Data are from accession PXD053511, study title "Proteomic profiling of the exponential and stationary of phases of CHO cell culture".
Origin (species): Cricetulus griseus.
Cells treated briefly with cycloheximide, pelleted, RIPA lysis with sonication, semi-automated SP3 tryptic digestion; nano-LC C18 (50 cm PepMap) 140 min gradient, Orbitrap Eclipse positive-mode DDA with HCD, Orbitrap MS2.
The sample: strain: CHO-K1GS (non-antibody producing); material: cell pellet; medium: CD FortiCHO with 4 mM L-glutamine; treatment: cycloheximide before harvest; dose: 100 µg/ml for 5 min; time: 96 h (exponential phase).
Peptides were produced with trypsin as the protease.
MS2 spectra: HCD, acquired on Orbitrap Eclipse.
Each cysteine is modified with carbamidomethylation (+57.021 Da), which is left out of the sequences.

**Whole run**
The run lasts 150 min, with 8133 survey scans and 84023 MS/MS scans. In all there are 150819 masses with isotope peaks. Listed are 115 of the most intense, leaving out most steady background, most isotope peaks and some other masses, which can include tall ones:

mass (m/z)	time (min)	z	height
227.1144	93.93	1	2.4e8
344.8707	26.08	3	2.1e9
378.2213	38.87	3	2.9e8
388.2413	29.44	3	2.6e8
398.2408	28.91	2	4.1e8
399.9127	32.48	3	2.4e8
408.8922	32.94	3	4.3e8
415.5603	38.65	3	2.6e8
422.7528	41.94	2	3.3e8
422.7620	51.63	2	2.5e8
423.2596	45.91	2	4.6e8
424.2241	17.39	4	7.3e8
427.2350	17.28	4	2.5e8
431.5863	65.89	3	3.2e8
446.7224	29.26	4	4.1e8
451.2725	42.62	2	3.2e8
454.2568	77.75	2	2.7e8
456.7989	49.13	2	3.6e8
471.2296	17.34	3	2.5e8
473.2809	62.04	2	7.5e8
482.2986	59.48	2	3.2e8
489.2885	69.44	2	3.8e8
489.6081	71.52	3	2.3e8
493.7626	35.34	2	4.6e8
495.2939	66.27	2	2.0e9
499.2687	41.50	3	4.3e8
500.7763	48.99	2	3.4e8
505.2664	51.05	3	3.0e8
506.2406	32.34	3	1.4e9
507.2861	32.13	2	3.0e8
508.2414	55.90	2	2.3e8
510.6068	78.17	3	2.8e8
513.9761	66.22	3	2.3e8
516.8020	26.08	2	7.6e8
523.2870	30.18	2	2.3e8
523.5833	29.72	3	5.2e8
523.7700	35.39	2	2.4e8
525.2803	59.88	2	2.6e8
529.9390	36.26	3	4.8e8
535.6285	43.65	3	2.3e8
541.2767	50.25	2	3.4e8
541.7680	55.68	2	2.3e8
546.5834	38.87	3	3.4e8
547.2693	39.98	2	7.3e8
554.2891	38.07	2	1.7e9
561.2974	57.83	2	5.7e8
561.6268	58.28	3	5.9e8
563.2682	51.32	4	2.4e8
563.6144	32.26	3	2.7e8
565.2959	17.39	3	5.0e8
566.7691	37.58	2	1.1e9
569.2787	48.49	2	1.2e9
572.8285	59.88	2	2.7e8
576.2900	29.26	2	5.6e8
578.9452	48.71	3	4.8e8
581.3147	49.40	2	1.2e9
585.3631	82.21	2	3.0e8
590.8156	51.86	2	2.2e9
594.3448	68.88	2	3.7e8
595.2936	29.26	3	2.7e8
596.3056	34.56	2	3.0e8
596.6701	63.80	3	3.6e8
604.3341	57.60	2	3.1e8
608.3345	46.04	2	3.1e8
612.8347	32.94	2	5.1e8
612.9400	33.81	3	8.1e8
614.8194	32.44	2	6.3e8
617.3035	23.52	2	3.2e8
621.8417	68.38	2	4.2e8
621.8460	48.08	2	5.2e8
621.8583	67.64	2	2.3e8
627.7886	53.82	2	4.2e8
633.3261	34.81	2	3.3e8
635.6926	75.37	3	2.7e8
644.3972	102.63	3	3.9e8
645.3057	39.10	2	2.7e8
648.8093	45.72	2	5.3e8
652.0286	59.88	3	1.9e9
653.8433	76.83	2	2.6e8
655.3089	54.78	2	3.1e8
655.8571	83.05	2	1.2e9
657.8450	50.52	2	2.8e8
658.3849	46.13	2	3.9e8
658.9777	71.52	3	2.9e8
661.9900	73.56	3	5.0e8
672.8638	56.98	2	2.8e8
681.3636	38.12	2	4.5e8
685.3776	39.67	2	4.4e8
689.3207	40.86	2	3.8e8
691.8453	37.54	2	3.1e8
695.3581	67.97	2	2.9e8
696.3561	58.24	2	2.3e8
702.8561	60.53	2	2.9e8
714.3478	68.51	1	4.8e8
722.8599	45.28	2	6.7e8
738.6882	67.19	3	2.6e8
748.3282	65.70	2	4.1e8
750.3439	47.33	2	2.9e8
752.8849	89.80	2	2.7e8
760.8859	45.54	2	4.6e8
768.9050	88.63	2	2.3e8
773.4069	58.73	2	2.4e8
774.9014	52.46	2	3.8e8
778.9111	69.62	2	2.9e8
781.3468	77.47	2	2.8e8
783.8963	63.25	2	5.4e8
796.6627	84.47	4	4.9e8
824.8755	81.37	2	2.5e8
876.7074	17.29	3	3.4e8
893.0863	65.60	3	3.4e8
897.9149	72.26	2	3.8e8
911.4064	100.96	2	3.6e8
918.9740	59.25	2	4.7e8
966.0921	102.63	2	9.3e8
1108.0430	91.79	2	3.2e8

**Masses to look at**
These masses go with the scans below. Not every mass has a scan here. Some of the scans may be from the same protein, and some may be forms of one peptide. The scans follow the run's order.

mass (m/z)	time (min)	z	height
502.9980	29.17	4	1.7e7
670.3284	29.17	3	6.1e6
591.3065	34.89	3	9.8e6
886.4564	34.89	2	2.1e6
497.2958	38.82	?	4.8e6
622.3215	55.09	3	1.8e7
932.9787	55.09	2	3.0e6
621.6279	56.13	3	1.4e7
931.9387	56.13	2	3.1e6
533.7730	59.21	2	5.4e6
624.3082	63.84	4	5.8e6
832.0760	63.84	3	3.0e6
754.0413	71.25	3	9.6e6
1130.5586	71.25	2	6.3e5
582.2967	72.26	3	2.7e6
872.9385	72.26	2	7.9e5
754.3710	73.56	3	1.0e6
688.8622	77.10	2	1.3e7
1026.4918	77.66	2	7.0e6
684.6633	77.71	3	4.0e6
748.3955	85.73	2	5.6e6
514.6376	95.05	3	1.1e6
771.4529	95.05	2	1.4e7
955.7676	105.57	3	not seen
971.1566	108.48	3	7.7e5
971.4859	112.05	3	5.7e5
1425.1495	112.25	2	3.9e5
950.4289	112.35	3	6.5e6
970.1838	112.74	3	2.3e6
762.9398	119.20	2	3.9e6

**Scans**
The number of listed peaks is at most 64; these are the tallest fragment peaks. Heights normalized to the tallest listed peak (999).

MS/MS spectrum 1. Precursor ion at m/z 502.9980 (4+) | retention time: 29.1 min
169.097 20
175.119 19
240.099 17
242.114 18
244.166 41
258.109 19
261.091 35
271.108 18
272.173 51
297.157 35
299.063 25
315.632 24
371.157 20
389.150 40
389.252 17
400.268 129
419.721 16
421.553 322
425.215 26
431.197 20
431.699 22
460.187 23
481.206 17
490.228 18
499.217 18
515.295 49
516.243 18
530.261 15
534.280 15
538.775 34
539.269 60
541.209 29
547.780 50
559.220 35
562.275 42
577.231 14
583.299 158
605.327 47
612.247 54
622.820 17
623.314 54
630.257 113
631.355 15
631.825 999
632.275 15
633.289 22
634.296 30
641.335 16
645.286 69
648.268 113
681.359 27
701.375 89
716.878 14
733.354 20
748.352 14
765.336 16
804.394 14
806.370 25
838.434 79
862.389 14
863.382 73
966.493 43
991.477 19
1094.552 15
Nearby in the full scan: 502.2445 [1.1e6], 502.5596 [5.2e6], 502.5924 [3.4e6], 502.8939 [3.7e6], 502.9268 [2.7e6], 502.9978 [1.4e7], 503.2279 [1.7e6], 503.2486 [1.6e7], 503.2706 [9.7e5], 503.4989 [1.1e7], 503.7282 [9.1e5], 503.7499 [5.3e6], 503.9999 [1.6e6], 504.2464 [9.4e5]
Candidates, best first:
1. MEQSTAVPAQQHWDKPR, 99%
Source protein: Presequence protease, mitochondrial (Pitrm1, G3GR85)
Labelled peaks: 169.097 is int(PA), 175.119 is y1, 240.099 is int(EQ-H2O), 258.109 is int(EQ), 261.091 is b2, 272.173 is y2, 297.157 is int(PAQ), 389.150 is b3, 400.268 is y3, 419.721 is y6++, 421.553 is y10+++, 425.215 is int(PAQQ), 515.295 is y4, 538.775 is y8-H2O++, 539.269 is y8-NH3++, 547.780 is y8++, 559.220 is b5-H2O, 562.275 is int(PAQQH), 577.231 is b5, 583.299 is y9++, 622.820 is y10-H2O++, 623.314 is y10-NH3++, 630.257 is b6-H2O, 631.825 is y10++, 648.268 is b6, 681.359 is y11++, 701.375 is y5, 716.878 is y12++, 748.352 is int(PAQQHW), 838.434 is y6, 966.493 is y7, 1094.552 is y8

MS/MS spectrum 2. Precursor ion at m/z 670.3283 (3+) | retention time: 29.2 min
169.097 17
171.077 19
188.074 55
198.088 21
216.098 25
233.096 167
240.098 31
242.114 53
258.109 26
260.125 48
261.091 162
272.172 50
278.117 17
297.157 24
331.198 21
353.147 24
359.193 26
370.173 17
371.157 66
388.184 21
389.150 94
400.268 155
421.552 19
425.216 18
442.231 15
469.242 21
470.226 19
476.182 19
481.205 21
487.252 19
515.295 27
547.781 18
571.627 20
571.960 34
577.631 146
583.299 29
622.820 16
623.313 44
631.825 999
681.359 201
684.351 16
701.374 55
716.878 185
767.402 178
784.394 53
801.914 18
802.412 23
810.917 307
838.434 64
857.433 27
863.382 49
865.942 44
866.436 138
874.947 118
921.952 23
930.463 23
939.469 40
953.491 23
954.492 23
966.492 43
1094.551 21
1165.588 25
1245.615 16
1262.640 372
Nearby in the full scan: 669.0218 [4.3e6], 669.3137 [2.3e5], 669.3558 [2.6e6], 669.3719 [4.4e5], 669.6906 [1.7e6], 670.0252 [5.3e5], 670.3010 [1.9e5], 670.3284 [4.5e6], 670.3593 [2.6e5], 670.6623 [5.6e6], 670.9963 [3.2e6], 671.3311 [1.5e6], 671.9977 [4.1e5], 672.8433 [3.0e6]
Same neutral mass as scan 1, at another charge and at about the same time. Shared peaks include that scan's y6, y7, y8, y8++, y9++, y10++, y11++ and y12++.
Candidates, best first:
1. MEQSTAVPAQQHWDKPR, 99%
Source protein: Presequence protease, mitochondrial (Pitrm1, G3GR85)
Labelled peaks: 169.097 is int(PA), 198.088 is int(QS-H2O), 216.098 is int(QS), 233.096 is a2, 240.098 is int(EQ-H2O), 242.114 is int(STA-H2O), 258.109 is int(EQ), 260.125 is int(STA), 261.091 is b2, 272.172 is y2, 297.157 is int(PAQ), 359.193 is int(STAV), 388.184 is int(QSTA), 389.150 is b3, 400.268 is y3, 425.216 is int(PAQQ), 476.182 is b4, 515.295 is y4, 547.781 is y8++, 583.299 is y9++, 622.820 is y10-H2O++, 623.313 is y10-NH3++, 631.825 is y10++, 681.359 is y11++, 684.351 is y5-NH3, 701.374 is y5, 716.878 is y12++, 767.402 is y13++, 801.914 is y14-H2O++, 802.412 is y14-NH3++, 810.917 is y14++, 838.434 is y6, 865.942 is y15-H2O++, 866.436 is y15-NH3++, 874.947 is y15++, 930.463 is y16-H2O++, 939.469 is y16++, 966.492 is y7, 1094.551 is y8, 1165.588 is y9, 1245.615 is y10-NH3, 1262.640 is y10

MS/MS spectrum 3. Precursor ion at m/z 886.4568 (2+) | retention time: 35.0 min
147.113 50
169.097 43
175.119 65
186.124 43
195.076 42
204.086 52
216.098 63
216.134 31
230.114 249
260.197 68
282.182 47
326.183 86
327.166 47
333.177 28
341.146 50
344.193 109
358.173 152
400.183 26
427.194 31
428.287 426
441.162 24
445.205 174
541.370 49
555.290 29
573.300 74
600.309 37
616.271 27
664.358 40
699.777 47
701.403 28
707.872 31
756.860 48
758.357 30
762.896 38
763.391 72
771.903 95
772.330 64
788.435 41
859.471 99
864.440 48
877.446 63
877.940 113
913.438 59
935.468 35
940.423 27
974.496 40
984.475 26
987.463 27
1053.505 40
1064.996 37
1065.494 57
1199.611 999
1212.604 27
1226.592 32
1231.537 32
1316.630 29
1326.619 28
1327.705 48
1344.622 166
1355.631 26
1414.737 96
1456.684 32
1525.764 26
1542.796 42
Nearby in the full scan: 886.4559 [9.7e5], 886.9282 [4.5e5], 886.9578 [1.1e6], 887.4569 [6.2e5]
Candidates, best first:
1. TQQSKPQDASCLPALK, 99%
Source protein: Presequence protease, mitochondrial (Pitrm1, G3GR85)
Labelled peaks: 147.113 is y1, 169.097 is int(PA), 216.098 is int(QS), 216.134 is int(SK), 230.114 is b2, 260.197 is y2, 282.182 is int(LPA), 326.183 is int(QSK-H2O), 341.146 is b3-NH3, 344.193 is int(QSK), 358.173 is b3, 427.194 is b4-H2O, 428.287 is y4, 445.205 is b4, 541.370 is y5, 555.290 is b5-H2O, 573.300 is b5, 600.309 is y11++, 616.271 is b11++, 664.358 is y12++, 701.403 is y6, 707.872 is y13++, 756.860 is b14++, 762.896 is y14-H2O++, 763.391 is y14-NH3++, 771.903 is y14++, 788.435 is y7, 859.471 is y8, 877.446 is precursor-H2O++, 877.940 is precursor-NH3++, 913.438 is b8, 974.496 is y9, 984.475 is b9, 1053.505 is b10-H2O, 1199.611 is y11, 1231.537 is b11, 1316.630 is a12, 1326.619 is b12-H2O, 1327.705 is y12, 1344.622 is b12, 1414.737 is y13, 1525.764 is y14-NH3, 1542.796 is y14

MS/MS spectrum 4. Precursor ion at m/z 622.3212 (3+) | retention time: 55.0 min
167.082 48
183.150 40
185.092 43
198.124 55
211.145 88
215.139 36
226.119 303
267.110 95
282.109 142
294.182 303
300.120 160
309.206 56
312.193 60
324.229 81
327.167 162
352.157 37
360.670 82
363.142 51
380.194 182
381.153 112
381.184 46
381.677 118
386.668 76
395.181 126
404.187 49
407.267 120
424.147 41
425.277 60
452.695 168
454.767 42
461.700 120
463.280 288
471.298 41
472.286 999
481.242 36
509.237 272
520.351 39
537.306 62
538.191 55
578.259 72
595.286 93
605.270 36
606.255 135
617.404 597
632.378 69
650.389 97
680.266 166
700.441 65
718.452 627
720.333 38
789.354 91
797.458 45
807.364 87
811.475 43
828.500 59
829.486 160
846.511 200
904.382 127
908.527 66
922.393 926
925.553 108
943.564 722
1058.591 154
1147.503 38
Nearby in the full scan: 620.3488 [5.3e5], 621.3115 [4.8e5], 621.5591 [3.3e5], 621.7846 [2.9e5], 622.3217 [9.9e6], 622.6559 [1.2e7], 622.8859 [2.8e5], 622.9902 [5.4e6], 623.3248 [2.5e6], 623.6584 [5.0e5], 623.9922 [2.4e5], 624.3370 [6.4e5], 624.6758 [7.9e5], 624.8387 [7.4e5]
Candidates, best first:
1. LEHENPSDPQTPLIFK, 99%
Source protein: Presequence protease, mitochondrial (Pitrm1, G3GR85)
Labelled peaks: 167.082 is int(PS-H2O), 183.150 is int(PL-CO), 185.092 is int(PS), 198.124 is int(PQ-CO), 211.145 is int(PL), 215.139 is a2, 226.119 is int(PQ), 267.110 is int(EH), 282.109 is int(PSD-H2O), 294.182 is y2, 300.120 is int(PSD), 309.206 is y5++, 312.193 is int(TPL), 324.229 is int(PLI), 327.167 is int(PQT), 352.157 is b6-NH3++, 360.670 is b6++, 363.142 is int(HEN-H2O), 380.194 is b3, 381.153 is int(HEN), 395.181 is b7-H2O++, 404.187 is b7++, 407.267 is y3, 425.277 is int(TPLI), 452.695 is b8-H2O++, 461.700 is b8++, 463.280 is y8-H2O++, 471.298 is int(PLIF), 472.286 is y8++, 481.242 is a4, 509.237 is b4, 520.351 is y4, 537.306 is int(PQTPL), 605.270 is b5-H2O, 606.255 is b5-NH3, 617.404 is y5, 650.389 is int(PQTPLI), 700.441 is y6-H2O, 718.452 is y6, 720.333 is b6, 789.354 is b7-H2O, 807.364 is b7, 828.500 is y7-H2O, 829.486 is y7-NH3, 846.511 is y7, 904.382 is b8-H2O, 922.393 is b8, 925.553 is y8-H2O, 943.564 is y8, 1058.591 is y9, 1147.503 is b10

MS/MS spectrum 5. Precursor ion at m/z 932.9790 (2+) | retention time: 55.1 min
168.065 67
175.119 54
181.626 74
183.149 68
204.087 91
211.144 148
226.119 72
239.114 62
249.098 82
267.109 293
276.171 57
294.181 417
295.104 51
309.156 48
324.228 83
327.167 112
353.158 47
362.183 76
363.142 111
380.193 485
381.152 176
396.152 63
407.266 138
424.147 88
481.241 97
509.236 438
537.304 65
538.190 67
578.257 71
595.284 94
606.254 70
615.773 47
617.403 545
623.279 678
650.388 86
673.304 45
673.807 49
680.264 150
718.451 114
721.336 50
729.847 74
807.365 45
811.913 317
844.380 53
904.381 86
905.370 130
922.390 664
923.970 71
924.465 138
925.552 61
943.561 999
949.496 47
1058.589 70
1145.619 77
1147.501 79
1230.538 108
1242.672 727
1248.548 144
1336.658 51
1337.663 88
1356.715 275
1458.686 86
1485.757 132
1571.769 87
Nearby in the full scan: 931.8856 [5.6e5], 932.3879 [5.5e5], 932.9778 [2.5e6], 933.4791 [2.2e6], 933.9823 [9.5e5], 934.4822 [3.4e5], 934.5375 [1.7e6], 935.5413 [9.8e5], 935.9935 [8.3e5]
Same neutral mass as scan 4, in a different charge state and at about the same time. Shared peaks include that scan's b8, b10, y2, y3, y5, y6, y8 and y9.
Candidates, best first:
1. LEHENPSDPQTPLIFK, 99%
Source protein: Presequence protease, mitochondrial (Pitrm1, G3GR85)
Labelled peaks: 183.149 is int(PL-CO), 211.144 is int(PL), 226.119 is int(PQ), 239.114 is int(EH-CO), 249.098 is int(EH-H2O), 267.109 is int(EH), 276.171 is y2-H2O, 294.181 is y2, 309.156 is int(PQT-H2O), 324.228 is int(PLI), 327.167 is int(PQT), 362.183 is b3-H2O, 363.142 is int(HEN-H2O), 380.193 is b3, 381.152 is int(HEN), 396.152 is int(EHE), 407.266 is y3, 481.241 is a4, 509.236 is b4, 537.304 is int(PQTPL), 595.284 is a5, 606.254 is b5-NH3, 615.773 is b11-H2O++, 617.403 is y5, 623.279 is b5, 650.388 is int(PQTPLI), 673.304 is b12++, 673.807 is b12++ isotope, 718.451 is y6, 721.336 is b13-NH3++, 729.847 is b13++, 807.365 is b7, 811.913 is y14++, 904.381 is b8-H2O, 905.370 is b8-NH3, 922.390 is b8, 923.970 is precursor-H2O++, 924.465 is precursor-NH3++, 925.552 is y8-H2O, 943.561 is y8, 1058.589 is y9, 1145.619 is y10, 1147.501 is b10, 1230.538 is b11-H2O, 1242.672 is y11, 1248.548 is b11, 1356.715 is y12, 1458.686 is b13, 1485.757 is y13, 1571.769 is b14

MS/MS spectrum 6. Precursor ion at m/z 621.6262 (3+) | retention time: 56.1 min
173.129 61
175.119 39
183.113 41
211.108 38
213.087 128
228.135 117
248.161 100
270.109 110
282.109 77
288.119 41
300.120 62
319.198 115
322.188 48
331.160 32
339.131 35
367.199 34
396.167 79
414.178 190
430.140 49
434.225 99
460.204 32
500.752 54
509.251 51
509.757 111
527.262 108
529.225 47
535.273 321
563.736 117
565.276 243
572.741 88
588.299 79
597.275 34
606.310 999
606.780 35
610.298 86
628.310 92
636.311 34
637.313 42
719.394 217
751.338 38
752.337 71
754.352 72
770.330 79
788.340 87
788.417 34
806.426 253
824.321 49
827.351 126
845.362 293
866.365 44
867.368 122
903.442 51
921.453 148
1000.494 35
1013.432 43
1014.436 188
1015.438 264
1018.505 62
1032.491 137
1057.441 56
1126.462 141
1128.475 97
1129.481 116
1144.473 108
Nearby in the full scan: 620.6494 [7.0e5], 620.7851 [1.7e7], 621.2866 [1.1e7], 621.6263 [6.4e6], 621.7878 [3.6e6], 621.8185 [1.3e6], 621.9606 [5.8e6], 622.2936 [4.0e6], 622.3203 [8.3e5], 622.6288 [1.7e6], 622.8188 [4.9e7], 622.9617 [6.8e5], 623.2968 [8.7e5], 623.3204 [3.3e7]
Candidates, best first:
1. EFHITCGPDSLATDATK, 99%
Source protein: Presequence protease, mitochondrial (Pitrm1, G3GR85)
Labelled peaks: 213.087 is int(PD), 248.161 is y2, 270.109 is int(GPD), 282.109 is int(PDS-H2O), 288.119 is int(ATD), 300.120 is int(PDS), 319.198 is y3, 396.167 is b3-H2O, 414.178 is b3, 430.140 is int(CGPD), 434.225 is y4, 500.752 is y10-H2O++, 509.251 is b4-H2O, 509.757 is y10++, 527.262 is b4, 529.225 is b9++, 535.273 is y5, 563.736 is b10-H2O++, 572.741 is b10++, 588.299 is y6-H2O, 606.310 is y6, 610.298 is b5-H2O, 628.310 is b5, 719.394 is y7, 770.330 is b6-H2O, 788.340 is b6, 788.417 is y8-H2O, 806.426 is y8, 827.351 is b7-H2O, 845.362 is b7, 903.442 is y9-H2O, 921.453 is y9, 1000.494 is y10-H2O, 1018.505 is y10, 1057.441 is b9, 1126.462 is b10-H2O, 1144.473 is b10

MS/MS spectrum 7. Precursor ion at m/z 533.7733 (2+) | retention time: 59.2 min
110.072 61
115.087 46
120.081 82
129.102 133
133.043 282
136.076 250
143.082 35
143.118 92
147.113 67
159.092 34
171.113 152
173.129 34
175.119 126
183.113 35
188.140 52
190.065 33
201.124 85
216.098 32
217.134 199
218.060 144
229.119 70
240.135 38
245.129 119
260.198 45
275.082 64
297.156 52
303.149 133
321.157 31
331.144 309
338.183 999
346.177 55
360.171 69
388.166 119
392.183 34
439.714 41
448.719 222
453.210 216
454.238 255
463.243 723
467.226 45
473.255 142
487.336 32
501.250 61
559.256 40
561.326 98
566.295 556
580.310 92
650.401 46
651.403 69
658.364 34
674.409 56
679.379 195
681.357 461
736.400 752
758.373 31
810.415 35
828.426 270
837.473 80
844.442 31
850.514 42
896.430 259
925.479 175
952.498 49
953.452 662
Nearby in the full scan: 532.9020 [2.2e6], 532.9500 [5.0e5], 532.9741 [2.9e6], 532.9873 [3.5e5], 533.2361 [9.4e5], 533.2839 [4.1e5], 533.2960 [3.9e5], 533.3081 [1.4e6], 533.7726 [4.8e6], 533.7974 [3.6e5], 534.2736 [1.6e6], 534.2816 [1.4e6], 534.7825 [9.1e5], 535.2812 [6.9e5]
Candidates, best first:
1. LGCGILDYR, 99%
Source protein: Presequence protease, mitochondrial (Pitrm1, G3GR85)
Labelled peaks: 133.043 is imm. C(cam), 136.076 is imm. Y, 143.118 is a2, 171.113 is b2, 175.119 is y1, 190.065 is int(GC-CO), 201.124 is int(LD-CO), 218.060 is int(GC), 229.119 is int(LD), 275.082 is int(GCG), 303.149 is a3, 321.157 is y2-NH3, 331.144 is b3, 338.183 is y2, 360.171 is a4, 388.166 is b4, 392.183 is int(LDY), 439.714 is y7-H2O++, 448.719 is y7++, 453.210 is y3, 473.255 is a5, 501.250 is b5, 566.295 is y4, 679.379 is y5, 736.400 is y6, 896.430 is y7, 953.452 is y8
Probably mixed in: AAPFTLEYR/2 at m/z 534.28, with 143.082 is b2, 240.135 is b3, 467.226 is y3, 580.310 is y4, 681.357 is y5, 828.426 is y6, 925.479 is y7

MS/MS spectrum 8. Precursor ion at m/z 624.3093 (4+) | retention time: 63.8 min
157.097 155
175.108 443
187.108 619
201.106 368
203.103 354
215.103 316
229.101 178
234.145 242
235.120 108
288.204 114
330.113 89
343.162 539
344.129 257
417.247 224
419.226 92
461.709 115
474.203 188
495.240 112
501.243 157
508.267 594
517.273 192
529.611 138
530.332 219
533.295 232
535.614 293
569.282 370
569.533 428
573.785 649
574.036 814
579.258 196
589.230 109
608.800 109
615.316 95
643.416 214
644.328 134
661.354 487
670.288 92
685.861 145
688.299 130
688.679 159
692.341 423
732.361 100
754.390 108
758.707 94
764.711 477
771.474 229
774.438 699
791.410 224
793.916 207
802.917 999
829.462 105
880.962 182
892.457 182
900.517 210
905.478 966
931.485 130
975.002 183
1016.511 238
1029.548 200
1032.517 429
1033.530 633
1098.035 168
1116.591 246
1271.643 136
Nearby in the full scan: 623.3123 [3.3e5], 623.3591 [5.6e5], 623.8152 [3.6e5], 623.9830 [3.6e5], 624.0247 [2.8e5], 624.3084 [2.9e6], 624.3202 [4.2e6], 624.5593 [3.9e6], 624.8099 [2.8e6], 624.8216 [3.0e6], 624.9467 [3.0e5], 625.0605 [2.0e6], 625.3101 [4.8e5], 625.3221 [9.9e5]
Candidates, best first:
1. TTPMDSTGVPHVLEHTVLCGSQK, 99%
Source protein: Presequence protease, mitochondrial (Pitrm1, G3GR85)
Labelled peaks: 175.108 is a2, 203.103 is b2, 344.129 is int(PMD), 419.226 is y4, 535.614 is y14+++, 573.785 is y21++++, 574.036 is y21++++ isotope, 579.258 is y5, 589.230 is int(PMDSTG), 685.861 is y12++, 688.679 is y19+++, 692.341 is y6, 732.361 is y20+++, 754.390 is y13++, 764.711 is y21+++, 791.410 is y7, 793.916 is y14-H2O++, 802.917 is y14++, 880.962 is y16++, 892.457 is y8, 931.485 is y17++, 975.002 is y18++, 1032.517 is y19++, 1098.035 is y20++, 1271.643 is y11
Probably mixed in: DVQMLQDAISK/2 at m/z 624.32, with 215.103 is b2, 234.145 is y2, 343.162 is b3, 474.203 is b4, 533.295 is y5, 661.354 is y6, 774.438 is y7, 905.478 is y8

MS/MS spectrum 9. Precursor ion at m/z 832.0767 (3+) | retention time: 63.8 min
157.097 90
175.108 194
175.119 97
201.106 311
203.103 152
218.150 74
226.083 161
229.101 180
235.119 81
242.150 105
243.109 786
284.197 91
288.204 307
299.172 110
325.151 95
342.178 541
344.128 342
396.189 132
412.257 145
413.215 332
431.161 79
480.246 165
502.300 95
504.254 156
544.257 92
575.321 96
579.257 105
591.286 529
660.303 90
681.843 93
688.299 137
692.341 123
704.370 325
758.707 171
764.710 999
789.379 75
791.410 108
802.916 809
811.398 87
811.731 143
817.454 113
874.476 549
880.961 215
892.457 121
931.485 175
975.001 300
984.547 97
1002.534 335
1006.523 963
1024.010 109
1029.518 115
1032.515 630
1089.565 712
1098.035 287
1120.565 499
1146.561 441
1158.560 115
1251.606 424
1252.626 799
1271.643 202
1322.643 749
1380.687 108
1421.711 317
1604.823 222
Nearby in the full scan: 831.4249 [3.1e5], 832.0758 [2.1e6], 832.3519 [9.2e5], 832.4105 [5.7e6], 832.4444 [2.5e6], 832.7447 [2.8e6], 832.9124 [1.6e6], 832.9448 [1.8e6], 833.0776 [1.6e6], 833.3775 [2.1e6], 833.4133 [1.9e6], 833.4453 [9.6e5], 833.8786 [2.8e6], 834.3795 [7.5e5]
The same neutral mass as scan 8, in a different charge state and at about the same time. The peaks in common include scan 8's y11, y14++, y16++, y17++, y18++, y19++, y20++ and y21+++.
Candidates, best first:
1. TTPMDSTGVPHVLEHTVLCGSQK, 99%
Source protein: Presequence protease, mitochondrial (Pitrm1, G3GR85)
Labelled peaks: 175.108 is a2, 203.103 is b2, 344.128 is int(PMD), 431.161 is int(PMDS), 579.257 is y5, 692.341 is y6, 764.710 is y21+++, 791.410 is y7, 802.916 is y14++, 880.961 is y16++, 892.457 is y8, 931.485 is y17++, 975.001 is y18++, 1024.010 is y19-NH3++, 1029.518 is y9, 1032.515 is y19++, 1098.035 is y20++, 1146.561 is y21++, 1158.560 is y10, 1271.643 is y11, 1604.823 is y14

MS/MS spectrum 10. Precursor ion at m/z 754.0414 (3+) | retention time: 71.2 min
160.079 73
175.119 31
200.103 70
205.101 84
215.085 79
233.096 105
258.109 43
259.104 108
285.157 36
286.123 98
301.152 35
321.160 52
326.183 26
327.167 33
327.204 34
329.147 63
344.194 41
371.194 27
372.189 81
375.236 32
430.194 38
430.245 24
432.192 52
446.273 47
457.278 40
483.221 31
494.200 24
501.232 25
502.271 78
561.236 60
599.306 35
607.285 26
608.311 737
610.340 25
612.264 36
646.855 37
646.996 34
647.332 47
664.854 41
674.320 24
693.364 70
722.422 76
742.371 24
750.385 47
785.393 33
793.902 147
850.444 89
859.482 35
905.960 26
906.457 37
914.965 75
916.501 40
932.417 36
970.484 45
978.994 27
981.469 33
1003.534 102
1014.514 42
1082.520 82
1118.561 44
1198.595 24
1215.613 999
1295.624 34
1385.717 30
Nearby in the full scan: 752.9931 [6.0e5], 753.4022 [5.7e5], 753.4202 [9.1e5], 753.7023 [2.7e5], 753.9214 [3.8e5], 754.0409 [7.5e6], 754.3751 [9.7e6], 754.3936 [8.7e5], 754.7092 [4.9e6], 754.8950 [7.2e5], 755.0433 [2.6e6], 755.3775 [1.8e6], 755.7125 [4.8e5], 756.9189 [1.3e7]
Candidates, best first:
1. MTAQELSNGIPDSGHLYASLR, 99%
Source protein: Presequence protease, mitochondrial (Pitrm1, G3GR85)
Labelled peaks: 175.119 is y1, 200.103 is int(AQ), 205.101 is a2, 215.085 is b2-H2O, 233.096 is b2, 258.109 is int(QE), 259.104 is int(SNG), 285.157 is int(NGI), 286.123 is b3-H2O, 301.152 is int(TAQ), 329.147 is int(AQE), 371.194 is int(QEL), 372.189 is int(LSNG), 375.236 is y3, 430.194 is int(TAQE), 430.245 is y7++, 432.192 is b4, 446.273 is y4, 494.200 is int(PDSGH), 502.271 is y9++, 561.236 is b5, 599.306 is y11-H2O++, 607.285 is int(PDSGHL), 608.311 is y11++, 664.854 is y12++, 674.320 is b6, 693.364 is y13++, 722.422 is y6, 750.385 is y14++, 785.393 is y15-NH3++, 793.902 is y15++, 850.444 is y16++, 859.482 is y7, 905.960 is y17-H2O++, 906.457 is y17-NH3++, 914.965 is y17++, 916.501 is y8, 932.417 is b9, 970.484 is y18-NH3++, 978.994 is y18++, 1003.534 is y9, 1014.514 is y19++, 1118.561 is y10, 1198.595 is y11-NH3, 1215.613 is y11, 1385.717 is y13
Probably mixed in: VLNVTNLEFSDTR/2 at m/z 754.39, with 327.204 is b3, 981.469 is y8, 1082.520 is y9, 1295.624 is y11

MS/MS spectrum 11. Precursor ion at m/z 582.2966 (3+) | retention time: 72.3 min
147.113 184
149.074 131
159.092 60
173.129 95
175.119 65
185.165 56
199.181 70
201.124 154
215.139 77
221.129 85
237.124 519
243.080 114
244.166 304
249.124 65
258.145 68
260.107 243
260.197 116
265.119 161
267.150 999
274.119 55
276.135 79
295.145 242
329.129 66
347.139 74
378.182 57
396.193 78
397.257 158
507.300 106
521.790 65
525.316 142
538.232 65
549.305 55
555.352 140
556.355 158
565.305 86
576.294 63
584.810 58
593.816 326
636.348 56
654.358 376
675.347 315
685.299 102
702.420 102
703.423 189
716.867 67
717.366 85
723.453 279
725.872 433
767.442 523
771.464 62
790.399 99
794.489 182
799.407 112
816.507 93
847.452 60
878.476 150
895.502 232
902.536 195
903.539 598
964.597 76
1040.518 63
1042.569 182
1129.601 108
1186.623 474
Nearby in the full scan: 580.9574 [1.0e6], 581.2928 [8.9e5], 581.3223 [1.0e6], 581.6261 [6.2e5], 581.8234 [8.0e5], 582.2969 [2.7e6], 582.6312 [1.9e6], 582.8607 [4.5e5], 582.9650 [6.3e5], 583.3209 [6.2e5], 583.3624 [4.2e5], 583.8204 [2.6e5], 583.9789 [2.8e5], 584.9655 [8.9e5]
Candidates, best first:
1. FFTYGSFQLEQHLK, 99%
Source protein: Presequence protease, mitochondrial (Pitrm1, G3GR85)
Labelled peaks: 147.113 is y1, 221.129 is int(FT-CO), 237.124 is int(TY-CO), 249.124 is int(FT), 260.197 is y2, 265.119 is int(TY), 267.150 is a2, 276.135 is int(FQ), 295.145 is b2, 378.182 is b3-H2O, 396.193 is b3, 397.257 is y3, 521.790 is y8++, 525.316 is y4, 565.305 is y9++, 576.294 is precursor-H2O+++, 584.810 is y10-H2O++, 593.816 is y10++, 636.348 is y5-H2O, 654.358 is y5, 675.347 is y11++, 685.299 is b6-H2O, 716.867 is y12-H2O++, 717.366 is y12-H2O++ isotope, 725.872 is y12++, 767.442 is y6, 790.399 is y13-H2O++, 799.407 is y13++, 878.476 is y7-NH3, 895.502 is y7, 1042.569 is y8, 1129.601 is y9, 1186.623 is y10
Probably mixed in: SLGIAPLPLQR/2 at m/z 582.86, with 175.119 is y1, 201.124 is b2, 258.145 is b3, 723.453 is y6, 794.489 is y7, 964.597 is y9

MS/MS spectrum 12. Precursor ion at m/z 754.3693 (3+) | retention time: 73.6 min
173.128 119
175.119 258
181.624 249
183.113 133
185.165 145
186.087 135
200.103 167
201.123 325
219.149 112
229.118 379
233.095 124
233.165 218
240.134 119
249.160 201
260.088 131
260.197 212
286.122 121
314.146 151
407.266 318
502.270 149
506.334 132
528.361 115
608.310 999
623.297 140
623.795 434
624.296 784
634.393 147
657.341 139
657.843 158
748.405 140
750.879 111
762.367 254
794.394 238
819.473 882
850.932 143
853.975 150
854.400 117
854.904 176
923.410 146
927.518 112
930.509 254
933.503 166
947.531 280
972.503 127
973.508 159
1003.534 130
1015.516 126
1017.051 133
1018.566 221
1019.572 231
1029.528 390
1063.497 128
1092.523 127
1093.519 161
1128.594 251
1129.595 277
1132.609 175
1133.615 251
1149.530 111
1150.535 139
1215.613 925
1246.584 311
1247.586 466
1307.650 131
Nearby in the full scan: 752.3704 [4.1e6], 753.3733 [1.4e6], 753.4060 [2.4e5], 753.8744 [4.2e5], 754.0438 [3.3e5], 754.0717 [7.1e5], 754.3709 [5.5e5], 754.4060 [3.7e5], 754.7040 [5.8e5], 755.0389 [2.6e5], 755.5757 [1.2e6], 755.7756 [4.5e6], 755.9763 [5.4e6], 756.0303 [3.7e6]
Compared with scan 10, the neutral mass is about 0.98 Da heavier. Shared peaks include that scan's b2, y1, y9, y9++, y11 and y11++. Moved by the same mass, divided by the ion's charge: that scan's y14++ to 750.879, y15++ to 794.394, y16++ to 850.932.
Candidates, best first:
1. MTAQELSN[+0.9840]GIPDSGHLYASLR, 85%
2. something else, 15%
Source protein: Presequence protease, mitochondrial (Pitrm1, G3GR85)
Labelled peaks: 175.119 is y1, 233.095 is b2, 260.088 is int(SN[+0.9840]G), 286.122 is b3-H2O, 502.270 is y9++, 608.310 is y11++, 750.879 is y14++, 794.394 is y15++, 850.932 is y16++, 1003.534 is y9, 1215.613 is y11

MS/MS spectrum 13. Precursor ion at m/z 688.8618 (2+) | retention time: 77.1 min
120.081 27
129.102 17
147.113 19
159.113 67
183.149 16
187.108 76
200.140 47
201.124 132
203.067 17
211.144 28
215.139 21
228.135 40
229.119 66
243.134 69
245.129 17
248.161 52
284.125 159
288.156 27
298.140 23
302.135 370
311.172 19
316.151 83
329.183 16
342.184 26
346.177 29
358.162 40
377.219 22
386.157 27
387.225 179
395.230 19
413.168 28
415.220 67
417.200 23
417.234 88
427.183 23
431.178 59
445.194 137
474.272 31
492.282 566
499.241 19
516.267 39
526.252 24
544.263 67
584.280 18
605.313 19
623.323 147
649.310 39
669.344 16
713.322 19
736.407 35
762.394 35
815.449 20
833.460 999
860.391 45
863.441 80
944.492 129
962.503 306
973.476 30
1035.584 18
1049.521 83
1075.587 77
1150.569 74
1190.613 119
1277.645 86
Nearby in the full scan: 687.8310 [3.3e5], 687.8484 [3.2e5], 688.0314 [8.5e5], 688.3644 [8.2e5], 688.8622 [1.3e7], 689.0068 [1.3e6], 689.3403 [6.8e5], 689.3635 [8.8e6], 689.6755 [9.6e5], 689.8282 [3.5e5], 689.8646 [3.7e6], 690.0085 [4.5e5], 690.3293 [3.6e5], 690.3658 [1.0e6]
Candidates, best first:
1. VSDIEPIMPFTK, 99%
Source protein: Presequence protease, mitochondrial (Pitrm1, G3GR85)
Labelled peaks: 120.081 is imm. F, 129.102 is y1-H2O, 147.113 is y1, 159.113 is a2, 183.149 is int(PI-CO), 187.108 is b2, 201.124 is int(DI-CO), 203.067 is int(SD), 211.144 is int(PI), 215.139 is int(IE-CO), 229.119 is int(DI), 243.134 is int(IE), 245.129 is int(PF), 248.161 is y2, 284.125 is b3-H2O, 298.140 is int(SDI-H2O), 302.135 is b3, 316.151 is int(SDI), 342.184 is int(PIM), 346.177 is int(PFT), 358.162 is int(DIE), 377.219 is y3-H2O, 387.225 is a4, 395.230 is y3, 415.220 is b4, 417.234 is y7++, 445.194 is int(SDIE), 474.272 is y4-H2O, 492.282 is y4, 516.267 is a5, 526.252 is b5-H2O, 544.263 is b5, 605.313 is y5-H2O, 623.323 is y5, 736.407 is y6, 815.449 is y7-H2O, 833.460 is y7, 944.492 is y8-H2O, 962.503 is y8, 1075.587 is y9, 1190.613 is y10, 1277.645 is y11

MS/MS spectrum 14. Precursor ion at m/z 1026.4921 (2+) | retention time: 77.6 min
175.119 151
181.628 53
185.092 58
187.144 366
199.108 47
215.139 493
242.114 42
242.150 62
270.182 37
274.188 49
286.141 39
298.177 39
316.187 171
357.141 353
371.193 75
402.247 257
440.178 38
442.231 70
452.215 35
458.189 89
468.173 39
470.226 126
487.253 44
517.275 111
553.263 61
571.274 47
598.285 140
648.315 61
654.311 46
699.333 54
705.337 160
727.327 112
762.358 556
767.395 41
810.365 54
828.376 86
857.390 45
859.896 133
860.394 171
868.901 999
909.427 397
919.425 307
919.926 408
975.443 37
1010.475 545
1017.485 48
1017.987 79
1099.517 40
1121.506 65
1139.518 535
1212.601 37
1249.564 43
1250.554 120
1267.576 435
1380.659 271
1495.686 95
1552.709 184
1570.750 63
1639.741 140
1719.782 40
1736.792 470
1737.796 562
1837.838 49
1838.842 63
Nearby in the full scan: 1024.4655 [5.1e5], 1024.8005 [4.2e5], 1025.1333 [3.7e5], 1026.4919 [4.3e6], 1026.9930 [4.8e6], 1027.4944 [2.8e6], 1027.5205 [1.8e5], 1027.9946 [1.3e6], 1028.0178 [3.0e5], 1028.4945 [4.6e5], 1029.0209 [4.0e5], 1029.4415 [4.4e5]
Candidates, best first:
1. TLTPSGDLQETFGGMDQVR, 99%
Source protein: Presequence protease, mitochondrial (Pitrm1, G3GR85)
Labelled peaks: 175.119 is y1, 185.092 is int(PS), 187.144 is a2, 199.108 is int(TP), 215.139 is b2, 242.114 is int(PSG), 242.150 is int(LQ), 274.188 is y2, 286.141 is int(TPS), 298.177 is b3-H2O, 316.187 is b3, 357.141 is int(PSGD), 371.193 is int(LQE), 402.247 is y3, 470.226 is int(PSGDL), 517.275 is y4, 598.285 is int(PSGDLQ), 648.315 is y5, 654.311 is b7-H2O, 705.337 is y6, 762.358 is y7, 767.395 is b8-H2O, 859.896 is y16-H2O++, 860.394 is y16-NH3++, 868.901 is y16++, 909.427 is y8, 919.425 is y17++, 919.926 is y17++ isotope, 1010.475 is y9, 1017.485 is precursor-H2O++, 1017.987 is precursor-NH3++, 1121.506 is y10-H2O, 1139.518 is y10, 1249.564 is y11-H2O, 1250.554 is y11-NH3, 1267.576 is y11, 1380.659 is y12, 1495.686 is y13, 1552.709 is y14, 1639.741 is y15, 1719.782 is y16-NH3, 1736.792 is y16, 1737.796 is y16 isotope, 1837.838 is y17, 1838.842 is y17 isotope

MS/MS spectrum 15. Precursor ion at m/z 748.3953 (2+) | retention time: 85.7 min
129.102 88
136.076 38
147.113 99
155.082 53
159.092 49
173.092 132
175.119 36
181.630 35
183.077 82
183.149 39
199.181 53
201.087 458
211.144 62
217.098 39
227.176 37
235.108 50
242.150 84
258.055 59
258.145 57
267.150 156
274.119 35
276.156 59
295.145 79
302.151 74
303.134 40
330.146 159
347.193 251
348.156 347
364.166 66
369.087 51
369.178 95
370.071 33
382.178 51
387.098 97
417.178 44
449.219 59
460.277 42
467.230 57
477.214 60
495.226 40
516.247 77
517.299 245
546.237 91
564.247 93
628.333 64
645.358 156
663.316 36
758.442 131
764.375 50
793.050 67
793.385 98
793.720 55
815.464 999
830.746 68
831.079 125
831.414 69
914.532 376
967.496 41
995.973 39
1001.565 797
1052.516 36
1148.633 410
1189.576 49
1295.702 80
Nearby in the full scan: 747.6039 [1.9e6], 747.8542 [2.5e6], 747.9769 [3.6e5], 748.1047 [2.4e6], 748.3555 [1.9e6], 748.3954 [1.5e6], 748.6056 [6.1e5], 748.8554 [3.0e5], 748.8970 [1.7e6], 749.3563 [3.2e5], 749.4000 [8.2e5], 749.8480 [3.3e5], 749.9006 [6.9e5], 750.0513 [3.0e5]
Candidates, best first:
1. EAFFSVGLQGIAEK, 99%
Source protein: Presequence protease, mitochondrial (Pitrm1, G3GR85)
Labelled peaks: 129.102 is y1-H2O, 147.113 is y1, 173.092 is a2, 183.077 is b2-H2O, 201.087 is b2, 217.098 is int(FS-H2O), 235.108 is int(FS), 242.150 is int(LQ), 258.145 is y2-H2O, 267.150 is int(FF-CO), 276.156 is y2, 295.145 is int(FF), 330.146 is b3-H2O, 347.193 is y3, 348.156 is b3, 364.166 is int(FFS-H2O), 382.178 is int(FFS), 460.277 is y4, 467.230 is a4, 477.214 is b4-H2O, 495.226 is b4, 517.299 is y5, 564.247 is b5-H2O, 628.333 is y6-NH3, 645.358 is y6, 663.316 is b6-H2O, 758.442 is y7, 815.464 is y8, 914.532 is y9, 1001.565 is y10, 1148.633 is y11, 1295.702 is y12

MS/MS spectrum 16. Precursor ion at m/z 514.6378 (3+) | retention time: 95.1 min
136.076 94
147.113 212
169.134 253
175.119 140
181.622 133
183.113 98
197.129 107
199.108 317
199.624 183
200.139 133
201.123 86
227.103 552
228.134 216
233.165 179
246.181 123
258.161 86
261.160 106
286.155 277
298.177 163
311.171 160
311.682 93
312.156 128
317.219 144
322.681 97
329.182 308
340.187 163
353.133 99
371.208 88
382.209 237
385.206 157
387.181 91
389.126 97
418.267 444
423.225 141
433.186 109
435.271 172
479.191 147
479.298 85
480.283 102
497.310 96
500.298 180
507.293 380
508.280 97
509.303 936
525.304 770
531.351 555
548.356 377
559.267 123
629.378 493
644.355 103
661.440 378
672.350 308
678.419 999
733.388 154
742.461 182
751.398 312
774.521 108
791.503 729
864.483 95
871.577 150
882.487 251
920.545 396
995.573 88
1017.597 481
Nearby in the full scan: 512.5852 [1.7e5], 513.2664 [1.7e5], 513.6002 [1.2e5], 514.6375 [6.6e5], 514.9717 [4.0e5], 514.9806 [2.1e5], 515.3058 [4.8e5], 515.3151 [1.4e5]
Candidates, best first:
1. QVTPVPELFLTAVK, 99%
Source protein: Presequence protease, mitochondrial (Pitrm1, G3GR85)
Labelled peaks: 147.113 is y1, 169.134 is int(PV-CO), 197.129 is int(PV), 199.108 is int(TP), 200.139 is a2, 201.123 is y4-NH3++, 227.103 is int(PE), 228.134 is b2, 233.165 is int(LF-CO), 246.181 is y2, 261.160 is int(LF), 298.177 is int(VTP), 311.171 is b3-H2O, 312.156 is b3-NH3, 317.219 is y3, 329.182 is b3, 340.187 is int(PEL), 418.267 is y4, 423.225 is int(PVPE), 497.310 is a5, 500.298 is y9-H2O++, 507.293 is b5-H2O, 508.280 is b5-NH3, 509.303 is y9++, 525.304 is b5, 531.351 is y5, 678.419 is y6, 733.388 is b7-H2O, 751.398 is b7, 791.503 is y7, 864.483 is b8, 920.545 is y8, 1017.597 is y9

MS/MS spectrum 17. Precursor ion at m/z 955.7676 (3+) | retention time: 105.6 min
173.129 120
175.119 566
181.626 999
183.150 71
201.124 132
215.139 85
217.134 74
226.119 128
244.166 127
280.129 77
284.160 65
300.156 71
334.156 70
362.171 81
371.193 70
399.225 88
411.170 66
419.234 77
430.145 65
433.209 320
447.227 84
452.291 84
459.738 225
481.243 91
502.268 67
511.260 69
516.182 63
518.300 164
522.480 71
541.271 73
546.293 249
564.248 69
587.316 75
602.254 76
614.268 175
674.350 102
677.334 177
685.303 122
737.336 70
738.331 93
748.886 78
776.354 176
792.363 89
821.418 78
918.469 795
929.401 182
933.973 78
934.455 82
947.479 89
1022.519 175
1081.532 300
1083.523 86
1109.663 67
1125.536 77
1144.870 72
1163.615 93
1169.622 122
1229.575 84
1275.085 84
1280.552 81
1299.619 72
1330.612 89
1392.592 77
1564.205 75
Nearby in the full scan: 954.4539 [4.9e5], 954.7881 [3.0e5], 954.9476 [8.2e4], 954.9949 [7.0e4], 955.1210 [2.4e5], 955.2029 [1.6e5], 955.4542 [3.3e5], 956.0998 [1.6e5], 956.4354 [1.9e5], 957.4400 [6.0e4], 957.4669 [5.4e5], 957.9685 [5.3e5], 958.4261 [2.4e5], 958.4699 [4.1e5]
Candidates, best first:
1. SLSTFMNAFTASDYTM[+15.9949]YPFSTQNPK, 60%
2. SLSTFM[+15.9949]NAFTASDYTMYPFSTQNPK, 30%
Source protein: Presequence protease, mitochondrial (Pitrm1, G3GR85)
Labelled peaks, taking the likeliest candidate: 173.129 is a2, 201.124 is b2, 244.166 is y2, 371.193 is b4-H2O, 433.209 is int(PFST), 459.738 is y8++, 541.271 is y9++, 587.316 is y5, 674.350 is y6, 738.331 is y12-NH3++, 821.418 is y7, 918.469 is y8, 1081.532 is y9, 1280.552 is y22-H2O++

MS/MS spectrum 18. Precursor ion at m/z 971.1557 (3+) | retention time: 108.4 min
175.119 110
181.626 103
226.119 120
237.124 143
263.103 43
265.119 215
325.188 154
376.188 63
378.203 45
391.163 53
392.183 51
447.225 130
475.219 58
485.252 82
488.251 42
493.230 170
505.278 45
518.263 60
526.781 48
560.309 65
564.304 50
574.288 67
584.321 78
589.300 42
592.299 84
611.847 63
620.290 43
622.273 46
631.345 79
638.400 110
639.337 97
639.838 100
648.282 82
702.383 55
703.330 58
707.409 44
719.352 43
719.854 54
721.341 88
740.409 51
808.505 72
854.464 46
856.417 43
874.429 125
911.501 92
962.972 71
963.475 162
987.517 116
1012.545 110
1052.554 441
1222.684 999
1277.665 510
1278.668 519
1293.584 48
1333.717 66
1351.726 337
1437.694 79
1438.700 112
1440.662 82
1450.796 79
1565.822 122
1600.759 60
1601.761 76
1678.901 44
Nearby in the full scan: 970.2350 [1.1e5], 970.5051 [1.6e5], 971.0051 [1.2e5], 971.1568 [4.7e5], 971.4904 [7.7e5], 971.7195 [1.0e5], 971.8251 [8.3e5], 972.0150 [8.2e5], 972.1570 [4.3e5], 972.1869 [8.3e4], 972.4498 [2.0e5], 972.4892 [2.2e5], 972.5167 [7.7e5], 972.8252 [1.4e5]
Candidates, best first:
1. FDIALAAGDIPVQYCPQPTNGVVYFR, 99%
Source protein: Presequence protease, mitochondrial (Pitrm1, G3GR85)
Labelled peaks: 175.119 is y1, 263.103 is b2, 325.188 is int(PVQ), 376.188 is b3, 447.225 is b4, 485.252 is y3, 488.251 is int(PVQY), 518.263 is y9-NH3++, 526.781 is y9++, 560.309 is b5, 584.321 is y4, 631.345 is b6, 639.337 is y11++, 639.838 is y11++ isotope, 648.282 is int(PVQYC), 702.383 is b7, 719.352 is y12++, 719.854 is y12++ isotope, 740.409 is y6, 856.417 is b9-H2O, 874.429 is b9, 962.972 is y16++, 963.475 is y16++ isotope, 987.517 is b10, 1052.554 is y9, 1277.665 is y11, 1278.668 is y11 isotope, 1437.694 is y12, 1438.700 is y12 isotope, 1600.759 is y13, 1601.761 is y13 isotope
Probably mixed in: TYLDVEPITGFTLQFAK/2 at m/z 972.02, with 265.119 is b2, 378.203 is b3, 493.230 is b4, 592.299 is b5, 707.409 is y6, 721.341 is b6, 911.501 is y8, 1012.545 is y9, 1222.684 is y11, 1351.726 is y12, 1450.796 is y13, 1565.822 is y14, 1678.901 is y15

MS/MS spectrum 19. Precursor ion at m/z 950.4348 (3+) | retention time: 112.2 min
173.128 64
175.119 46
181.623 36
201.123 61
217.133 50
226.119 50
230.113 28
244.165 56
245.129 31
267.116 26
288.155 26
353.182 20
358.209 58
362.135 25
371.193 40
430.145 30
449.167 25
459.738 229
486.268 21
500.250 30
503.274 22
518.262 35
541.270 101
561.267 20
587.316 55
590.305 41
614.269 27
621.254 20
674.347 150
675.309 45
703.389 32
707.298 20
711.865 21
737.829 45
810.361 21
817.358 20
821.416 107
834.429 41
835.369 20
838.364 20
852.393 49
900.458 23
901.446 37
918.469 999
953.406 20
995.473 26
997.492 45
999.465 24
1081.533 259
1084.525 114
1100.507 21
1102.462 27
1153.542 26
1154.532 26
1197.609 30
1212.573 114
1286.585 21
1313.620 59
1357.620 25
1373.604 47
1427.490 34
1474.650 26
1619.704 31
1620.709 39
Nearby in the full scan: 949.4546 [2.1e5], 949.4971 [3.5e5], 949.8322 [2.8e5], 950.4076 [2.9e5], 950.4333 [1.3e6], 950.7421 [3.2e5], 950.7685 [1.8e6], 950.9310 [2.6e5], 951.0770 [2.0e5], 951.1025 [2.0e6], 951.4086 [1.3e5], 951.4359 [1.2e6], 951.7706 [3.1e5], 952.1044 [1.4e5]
Candidates, best first:
1. SLSTFMNAFTASDYTMYPFSTQNPK, 99%
Source protein: Presequence protease, mitochondrial (Pitrm1, G3GR85)
Labelled peaks: 173.128 is a2, 201.123 is b2, 217.133 is int(PF-CO), 230.113 is int(TQ), 244.165 is y2, 245.129 is int(PF), 288.155 is b3, 358.209 is y3, 371.193 is b4-H2O, 459.738 is y8++, 486.268 is y4, 518.262 is b5-H2O, 541.270 is y9++, 561.267 is int(PFSTQ), 587.316 is y5, 674.347 is y6, 675.309 is int(PFSTQN), 821.416 is y7, 835.369 is b8-NH3, 852.393 is b8, 900.458 is y8-H2O, 901.446 is y8-NH3, 918.469 is y8, 999.465 is b9, 1081.533 is y9, 1100.507 is b10, 1153.542 is b11-H2O, 1212.573 is y10, 1313.620 is y11, 1373.604 is b13, 1619.704 is b15-H2O, 1620.709 is b15-H2O isotope

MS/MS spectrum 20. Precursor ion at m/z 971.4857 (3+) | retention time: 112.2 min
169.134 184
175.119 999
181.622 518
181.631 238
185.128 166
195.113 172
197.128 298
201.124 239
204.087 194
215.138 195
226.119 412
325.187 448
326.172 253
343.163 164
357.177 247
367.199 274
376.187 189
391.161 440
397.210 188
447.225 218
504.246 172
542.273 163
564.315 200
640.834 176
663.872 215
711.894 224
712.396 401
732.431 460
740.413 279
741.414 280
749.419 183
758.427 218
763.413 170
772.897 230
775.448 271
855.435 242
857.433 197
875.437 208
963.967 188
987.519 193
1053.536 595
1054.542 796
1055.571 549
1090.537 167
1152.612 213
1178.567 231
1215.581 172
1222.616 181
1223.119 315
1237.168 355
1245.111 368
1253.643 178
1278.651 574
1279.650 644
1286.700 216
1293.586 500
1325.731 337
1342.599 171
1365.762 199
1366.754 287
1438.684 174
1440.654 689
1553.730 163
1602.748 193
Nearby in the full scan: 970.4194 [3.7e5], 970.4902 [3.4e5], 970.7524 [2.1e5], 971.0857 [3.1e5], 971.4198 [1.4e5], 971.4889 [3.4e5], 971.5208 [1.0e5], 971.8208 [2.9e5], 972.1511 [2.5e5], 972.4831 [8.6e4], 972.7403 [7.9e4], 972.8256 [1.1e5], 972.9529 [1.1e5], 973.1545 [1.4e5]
Against scan 18, the neutral mass is about 0.99 Da heavier. The peaks in common include that scan's b3, b4, b10, y1 and y6. Moved by the same mass: that scan's y9 to 1053.536, y11 to 1278.651, y12 to 1438.684.
Candidates, best first:
1. FDIALAAGDIPVQYCPQPTN[+0.9840]GVVYFR, 90%
Source protein: Presequence protease, mitochondrial (Pitrm1, G3GR85)
Labelled peaks: 175.119 is y1, 376.187 is b3, 447.225 is b4, 740.413 is y6, 855.435 is y7, 987.519 is b10, 1053.536 is y9, 1278.651 is y11, 1279.650 is y11 isotope, 1438.684 is y12

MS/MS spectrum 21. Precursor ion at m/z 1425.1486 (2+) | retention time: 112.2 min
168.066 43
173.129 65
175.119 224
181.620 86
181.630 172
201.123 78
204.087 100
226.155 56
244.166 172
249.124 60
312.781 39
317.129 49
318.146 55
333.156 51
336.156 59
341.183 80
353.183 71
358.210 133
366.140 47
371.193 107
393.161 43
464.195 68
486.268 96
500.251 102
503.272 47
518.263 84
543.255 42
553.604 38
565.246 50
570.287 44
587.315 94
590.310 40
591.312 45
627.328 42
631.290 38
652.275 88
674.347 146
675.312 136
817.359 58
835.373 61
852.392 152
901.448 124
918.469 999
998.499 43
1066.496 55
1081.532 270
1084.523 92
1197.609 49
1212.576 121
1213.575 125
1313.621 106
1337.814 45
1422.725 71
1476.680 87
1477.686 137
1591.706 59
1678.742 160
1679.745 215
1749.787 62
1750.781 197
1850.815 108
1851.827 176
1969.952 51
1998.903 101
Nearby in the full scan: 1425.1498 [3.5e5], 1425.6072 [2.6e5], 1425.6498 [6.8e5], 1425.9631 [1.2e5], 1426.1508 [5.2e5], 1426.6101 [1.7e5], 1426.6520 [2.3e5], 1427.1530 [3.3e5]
Same neutral mass as scan 19, at another charge and at about the same time. Recurring here: that scan's y3, y4, y5, y6, y8, y9, y10 and y11.
Candidates, best first:
1. SLSTFMNAFTASDYTMYPFSTQNPK, 99%
Source protein: Presequence protease, mitochondrial (Pitrm1, G3GR85)
Labelled peaks: 173.129 is a2, 201.123 is b2, 226.155 is y2-H2O, 244.166 is y2, 249.124 is int(TF), 317.129 is int(MNA), 318.146 is int(STF-H2O), 333.156 is int(NAF), 336.156 is int(STF), 341.183 is y3-NH3, 358.210 is y3, 371.193 is b4-H2O, 393.161 is int(FMN), 464.195 is int(FMNA), 486.268 is y4, 518.263 is b5-H2O, 570.287 is y5-NH3, 587.315 is y5, 674.347 is y6, 675.312 is int(PFSTQN), 835.373 is b8-NH3, 852.392 is b8, 901.448 is y8-NH3, 918.469 is y8, 1081.532 is y9, 1212.576 is y10, 1213.575 is y10 isotope, 1313.621 is y11, 1476.680 is y12, 1477.686 is y12 isotope, 1591.706 is y13, 1678.742 is y14, 1679.745 is y14 isotope, 1749.787 is y15, 1850.815 is y16, 1851.827 is y16 isotope

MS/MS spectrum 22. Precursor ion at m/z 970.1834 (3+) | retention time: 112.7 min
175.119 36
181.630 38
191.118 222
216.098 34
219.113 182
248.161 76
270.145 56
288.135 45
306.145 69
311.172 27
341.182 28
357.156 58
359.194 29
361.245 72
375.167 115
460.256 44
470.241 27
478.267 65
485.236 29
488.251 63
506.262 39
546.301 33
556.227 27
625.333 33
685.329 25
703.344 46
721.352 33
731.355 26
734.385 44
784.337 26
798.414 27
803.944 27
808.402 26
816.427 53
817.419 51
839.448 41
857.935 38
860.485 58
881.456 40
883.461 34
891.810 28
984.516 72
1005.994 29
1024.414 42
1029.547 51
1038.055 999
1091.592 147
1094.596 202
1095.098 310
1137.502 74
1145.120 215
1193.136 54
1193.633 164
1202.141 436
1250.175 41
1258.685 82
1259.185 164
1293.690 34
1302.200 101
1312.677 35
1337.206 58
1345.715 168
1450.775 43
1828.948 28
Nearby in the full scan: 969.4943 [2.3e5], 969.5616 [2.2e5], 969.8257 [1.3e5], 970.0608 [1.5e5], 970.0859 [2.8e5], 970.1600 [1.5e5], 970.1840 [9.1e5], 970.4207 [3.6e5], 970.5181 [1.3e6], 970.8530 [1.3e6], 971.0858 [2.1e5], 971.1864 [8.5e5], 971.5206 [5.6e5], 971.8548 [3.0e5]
Candidates, best first:
1. AFSSLNTLPEELRPYVPLFCNVLTK, 99%
Source protein: Presequence protease, mitochondrial (Pitrm1, G3GR85)
Labelled peaks: 191.118 is a2, 216.098 is int(NT), 219.113 is b2, 248.161 is y2, 288.135 is b3-H2O, 306.145 is b3, 361.245 is y3, 375.167 is b4-H2O, 478.267 is a5, 488.251 is b5-H2O, 506.262 is b5, 546.301 is y9++, 625.333 is int(PEELR), 703.344 is b7-H2O, 721.352 is b7, 731.355 is int(PLFCNV), 734.385 is y6, 803.944 is y13++, 816.427 is b8-H2O, 860.485 is y14++, 881.456 is y7, 1029.547 is y17-NH3++, 1038.055 is y17++, 1091.592 is y9, 1094.596 is y18++, 1095.098 is y18++ isotope, 1145.120 is y19++, 1193.136 is y20-H2O++, 1193.633 is y20-NH3++, 1202.141 is y20++, 1250.175 is y21-NH3++, 1258.685 is y21++, 1259.185 is y21++ isotope, 1293.690 is y22-NH3++, 1302.200 is y22++, 1337.206 is y23-NH3++, 1345.715 is y23++, 1450.775 is y12

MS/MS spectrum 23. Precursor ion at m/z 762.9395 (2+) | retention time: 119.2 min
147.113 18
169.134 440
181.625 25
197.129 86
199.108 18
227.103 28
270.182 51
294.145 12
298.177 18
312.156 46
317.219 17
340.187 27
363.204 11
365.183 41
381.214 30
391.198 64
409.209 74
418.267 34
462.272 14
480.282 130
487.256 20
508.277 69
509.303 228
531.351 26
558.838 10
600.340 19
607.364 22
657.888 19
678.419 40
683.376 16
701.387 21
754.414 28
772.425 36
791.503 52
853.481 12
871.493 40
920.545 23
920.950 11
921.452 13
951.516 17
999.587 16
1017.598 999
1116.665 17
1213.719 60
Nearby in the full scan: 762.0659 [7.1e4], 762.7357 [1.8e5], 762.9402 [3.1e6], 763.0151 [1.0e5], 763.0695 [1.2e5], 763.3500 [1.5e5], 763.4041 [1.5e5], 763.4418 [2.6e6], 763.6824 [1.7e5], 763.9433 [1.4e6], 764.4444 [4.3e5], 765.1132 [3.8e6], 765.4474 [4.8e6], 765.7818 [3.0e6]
Relative to scan 16, the neutral mass is about 17.03 Da lighter. The peaks in common include that scan's y3, y4, y5, y6, y7, y8, y9 and y9++. Moved by the same mass: scan 16's b3 to 312.156, b5 to 508.277.
Candidates, best first:
1. [-17.0265]-QVTPVPELFLTAVK, 99%
Source protein: Presequence protease, mitochondrial (Pitrm1, G3GR85)
Labelled peaks: 147.113 is y1, 169.134 is int(PV-CO), 197.129 is int(PV), 199.108 is int(TP), 227.103 is int(PE), 294.145 is b3-H2O, 298.177 is int(VTP), 312.156 is b3, 317.219 is y3, 340.187 is int(PEL), 381.214 is a4, 391.198 is b4-H2O, 409.209 is b4, 418.267 is y4, 480.282 is a5, 487.256 is int(PELF), 508.277 is b5, 509.303 is y9++, 531.351 is y5, 558.838 is y10++, 600.340 is int(PELFL), 607.364 is y11++, 657.888 is y12++, 678.419 is y6, 683.376 is int(PVPELF), 701.387 is int(PELFLT), 791.503 is y7, 920.545 is y8, 999.587 is y9-H2O, 1017.598 is y9, 1116.665 is y10, 1213.719 is y11

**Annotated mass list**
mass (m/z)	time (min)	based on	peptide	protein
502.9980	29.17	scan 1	MEQSTAVPAQQHWDKPR	Pitrm1
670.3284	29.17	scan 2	MEQSTAVPAQQHWDKPR	Pitrm1
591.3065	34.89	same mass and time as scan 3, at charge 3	TQQSKPQDASCLPALK	Pitrm1
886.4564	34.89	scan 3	TQQSKPQDASCLPALK	Pitrm1
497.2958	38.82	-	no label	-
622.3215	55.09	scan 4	LEHENPSDPQTPLIFK	Pitrm1
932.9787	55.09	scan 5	LEHENPSDPQTPLIFK	Pitrm1
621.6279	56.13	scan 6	EFHITCGPDSLATDATK	Pitrm1
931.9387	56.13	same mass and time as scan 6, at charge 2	EFHITCGPDSLATDATK	Pitrm1
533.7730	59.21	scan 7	LGCGILDYR	Pitrm1
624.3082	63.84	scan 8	TTPMDSTGVPHVLEHTVLCGSQK	Pitrm1
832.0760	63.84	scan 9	TTPMDSTGVPHVLEHTVLCGSQK	Pitrm1
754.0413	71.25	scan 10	MTAQELSNGIPDSGHLYASLR	Pitrm1
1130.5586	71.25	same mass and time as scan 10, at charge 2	MTAQELSNGIPDSGHLYASLR	Pitrm1
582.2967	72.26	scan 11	FFTYGSFQLEQHLK	Pitrm1
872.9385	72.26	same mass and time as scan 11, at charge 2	FFTYGSFQLEQHLK	Pitrm1
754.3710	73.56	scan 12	MTAQELSN[+0.9840]GIPDSGHLYASLR	Pitrm1
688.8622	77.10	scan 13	VSDIEPIMPFTK	Pitrm1
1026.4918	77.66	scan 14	TLTPSGDLQETFGGMDQVR	Pitrm1
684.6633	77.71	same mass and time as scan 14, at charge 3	TLTPSGDLQETFGGMDQVR	Pitrm1
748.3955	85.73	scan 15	EAFFSVGLQGIAEK	Pitrm1
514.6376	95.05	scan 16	QVTPVPELFLTAVK	Pitrm1
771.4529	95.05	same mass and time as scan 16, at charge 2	QVTPVPELFLTAVK	Pitrm1
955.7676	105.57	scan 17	SLSTFMNAFTASDYTM[+15.9949]YPFSTQNPK (site uncertain)	Pitrm1
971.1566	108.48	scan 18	FDIALAAGDIPVQYCPQPTNGVVYFR	Pitrm1
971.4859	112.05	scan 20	FDIALAAGDIPVQYCPQPTN[+0.9840]GVVYFR	Pitrm1
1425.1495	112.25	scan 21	SLSTFMNAFTASDYTMYPFSTQNPK	Pitrm1
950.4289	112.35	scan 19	SLSTFMNAFTASDYTMYPFSTQNPK	Pitrm1
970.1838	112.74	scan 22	AFSSLNTLPEELRPYVPLFCNVLTK	Pitrm1
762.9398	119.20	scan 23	[-17.0265]-QVTPVPELFLTAVK	Pitrm1

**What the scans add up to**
- Scans 1, 2, 3, 4, 5, 6, 7, 8, 9, 10, 11, 12, 13, 14, 15, 16, 17, 18, 19, 20, 21, 22 and 23: 15 peptides of Presequence protease, mitochondrial (Pitrm1, G3GR85). These scans cover residues 53-66, 94-116, 130-154, 184-199, 265-278, 291-324, 386-399, 546-633, 705-725 and 729-747 of its 1036 residues.